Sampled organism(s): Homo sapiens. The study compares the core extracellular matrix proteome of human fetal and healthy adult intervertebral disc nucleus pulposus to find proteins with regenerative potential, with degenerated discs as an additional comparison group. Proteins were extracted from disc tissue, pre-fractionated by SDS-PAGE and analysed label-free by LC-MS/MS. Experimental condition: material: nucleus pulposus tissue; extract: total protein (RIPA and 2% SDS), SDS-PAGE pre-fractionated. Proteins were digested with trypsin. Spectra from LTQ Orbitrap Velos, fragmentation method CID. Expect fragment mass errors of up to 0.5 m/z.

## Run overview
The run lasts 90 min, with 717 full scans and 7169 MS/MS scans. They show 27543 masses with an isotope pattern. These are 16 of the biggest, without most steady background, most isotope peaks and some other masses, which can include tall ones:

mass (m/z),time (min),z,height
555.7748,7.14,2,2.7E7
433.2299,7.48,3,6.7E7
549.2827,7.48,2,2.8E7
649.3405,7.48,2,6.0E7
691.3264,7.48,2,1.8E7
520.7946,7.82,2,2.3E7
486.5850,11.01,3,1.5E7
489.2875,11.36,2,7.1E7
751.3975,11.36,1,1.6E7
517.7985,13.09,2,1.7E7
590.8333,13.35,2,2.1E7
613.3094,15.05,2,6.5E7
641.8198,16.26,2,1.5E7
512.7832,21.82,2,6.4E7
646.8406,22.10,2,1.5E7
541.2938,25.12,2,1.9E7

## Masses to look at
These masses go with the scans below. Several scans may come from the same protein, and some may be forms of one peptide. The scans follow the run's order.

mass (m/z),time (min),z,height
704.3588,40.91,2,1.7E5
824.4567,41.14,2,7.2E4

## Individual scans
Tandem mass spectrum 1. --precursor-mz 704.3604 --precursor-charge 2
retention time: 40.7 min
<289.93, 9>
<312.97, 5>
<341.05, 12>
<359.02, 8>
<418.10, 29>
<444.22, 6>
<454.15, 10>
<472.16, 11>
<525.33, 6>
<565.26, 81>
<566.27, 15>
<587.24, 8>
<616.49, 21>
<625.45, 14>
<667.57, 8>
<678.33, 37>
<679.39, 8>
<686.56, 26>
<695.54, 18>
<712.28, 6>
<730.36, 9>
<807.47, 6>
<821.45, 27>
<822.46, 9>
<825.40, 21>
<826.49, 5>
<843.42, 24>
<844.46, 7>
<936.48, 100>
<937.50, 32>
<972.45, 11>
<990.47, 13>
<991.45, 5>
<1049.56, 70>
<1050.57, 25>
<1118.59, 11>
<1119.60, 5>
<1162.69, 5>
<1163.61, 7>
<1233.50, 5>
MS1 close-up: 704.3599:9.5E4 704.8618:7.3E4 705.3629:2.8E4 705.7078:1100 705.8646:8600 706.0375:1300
What each peak is:
mz,ion
418.10,y3 +QDR
565.26,y4 +F
678.33,y5 +L
821.45,y6 +E[Methyl]
936.48,y7 +D
1049.56,y8 +I
525.33,y8++
1162.69,y9 +I
625.45,y10++ +S
359.02,b4
472.16,b5 +I
587.24,b6 +D
730.36,b7 +E[Methyl]
843.42,b8 +L
990.47,b9 +F
1118.59,b10 +Q
1233.50,b11 +D
616.49,y10-H2O++
341.05,b4-H2O
454.15,b5-H2O
712.28,b7-H2O
825.40,b8-H2O
972.45,b9-H2O
444.22,a5
695.54,parent-H2O++
566.27,y4 isotope
679.39,y5 isotope
822.46,y6 isotope
826.49,b8-H2O isotope
844.46,b8 isotope
937.50,y7 isotope
991.45,b9 isotope
1050.57,y8 isotope
1119.60,b10 isotope
Candidates:
  ASSIIDE[Methyl]LFQDR (confidence 90%)

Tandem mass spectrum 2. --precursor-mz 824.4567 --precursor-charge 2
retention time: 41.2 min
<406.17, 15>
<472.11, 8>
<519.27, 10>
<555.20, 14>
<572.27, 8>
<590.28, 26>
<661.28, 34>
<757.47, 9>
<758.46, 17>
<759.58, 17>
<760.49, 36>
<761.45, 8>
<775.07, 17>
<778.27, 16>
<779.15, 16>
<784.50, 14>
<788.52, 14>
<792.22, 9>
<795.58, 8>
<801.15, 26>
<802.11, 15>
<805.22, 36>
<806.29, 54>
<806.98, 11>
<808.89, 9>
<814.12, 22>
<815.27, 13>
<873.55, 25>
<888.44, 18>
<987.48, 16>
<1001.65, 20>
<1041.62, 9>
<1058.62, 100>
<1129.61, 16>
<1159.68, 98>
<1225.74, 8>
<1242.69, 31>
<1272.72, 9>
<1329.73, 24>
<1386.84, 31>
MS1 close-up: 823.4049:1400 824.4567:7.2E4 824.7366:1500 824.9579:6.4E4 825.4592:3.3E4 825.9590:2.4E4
What each peak is: none
Candidates: unassigned

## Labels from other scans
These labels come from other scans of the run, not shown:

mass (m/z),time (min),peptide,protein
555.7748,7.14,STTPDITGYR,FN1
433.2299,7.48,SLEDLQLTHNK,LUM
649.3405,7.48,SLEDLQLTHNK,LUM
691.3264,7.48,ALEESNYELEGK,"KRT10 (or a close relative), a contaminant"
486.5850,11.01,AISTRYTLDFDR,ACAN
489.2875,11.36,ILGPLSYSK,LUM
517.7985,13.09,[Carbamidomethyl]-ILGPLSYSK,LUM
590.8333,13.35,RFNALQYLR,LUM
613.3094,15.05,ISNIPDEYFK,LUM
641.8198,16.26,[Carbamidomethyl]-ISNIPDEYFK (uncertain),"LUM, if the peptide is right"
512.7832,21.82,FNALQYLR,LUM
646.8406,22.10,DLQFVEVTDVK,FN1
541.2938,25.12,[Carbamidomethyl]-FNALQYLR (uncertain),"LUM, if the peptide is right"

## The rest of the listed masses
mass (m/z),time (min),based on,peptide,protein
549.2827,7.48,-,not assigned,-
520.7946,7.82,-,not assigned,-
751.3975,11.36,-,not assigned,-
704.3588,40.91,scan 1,ASSIIDE[Methyl]LFQDR,CLU
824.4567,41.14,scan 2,not assigned,-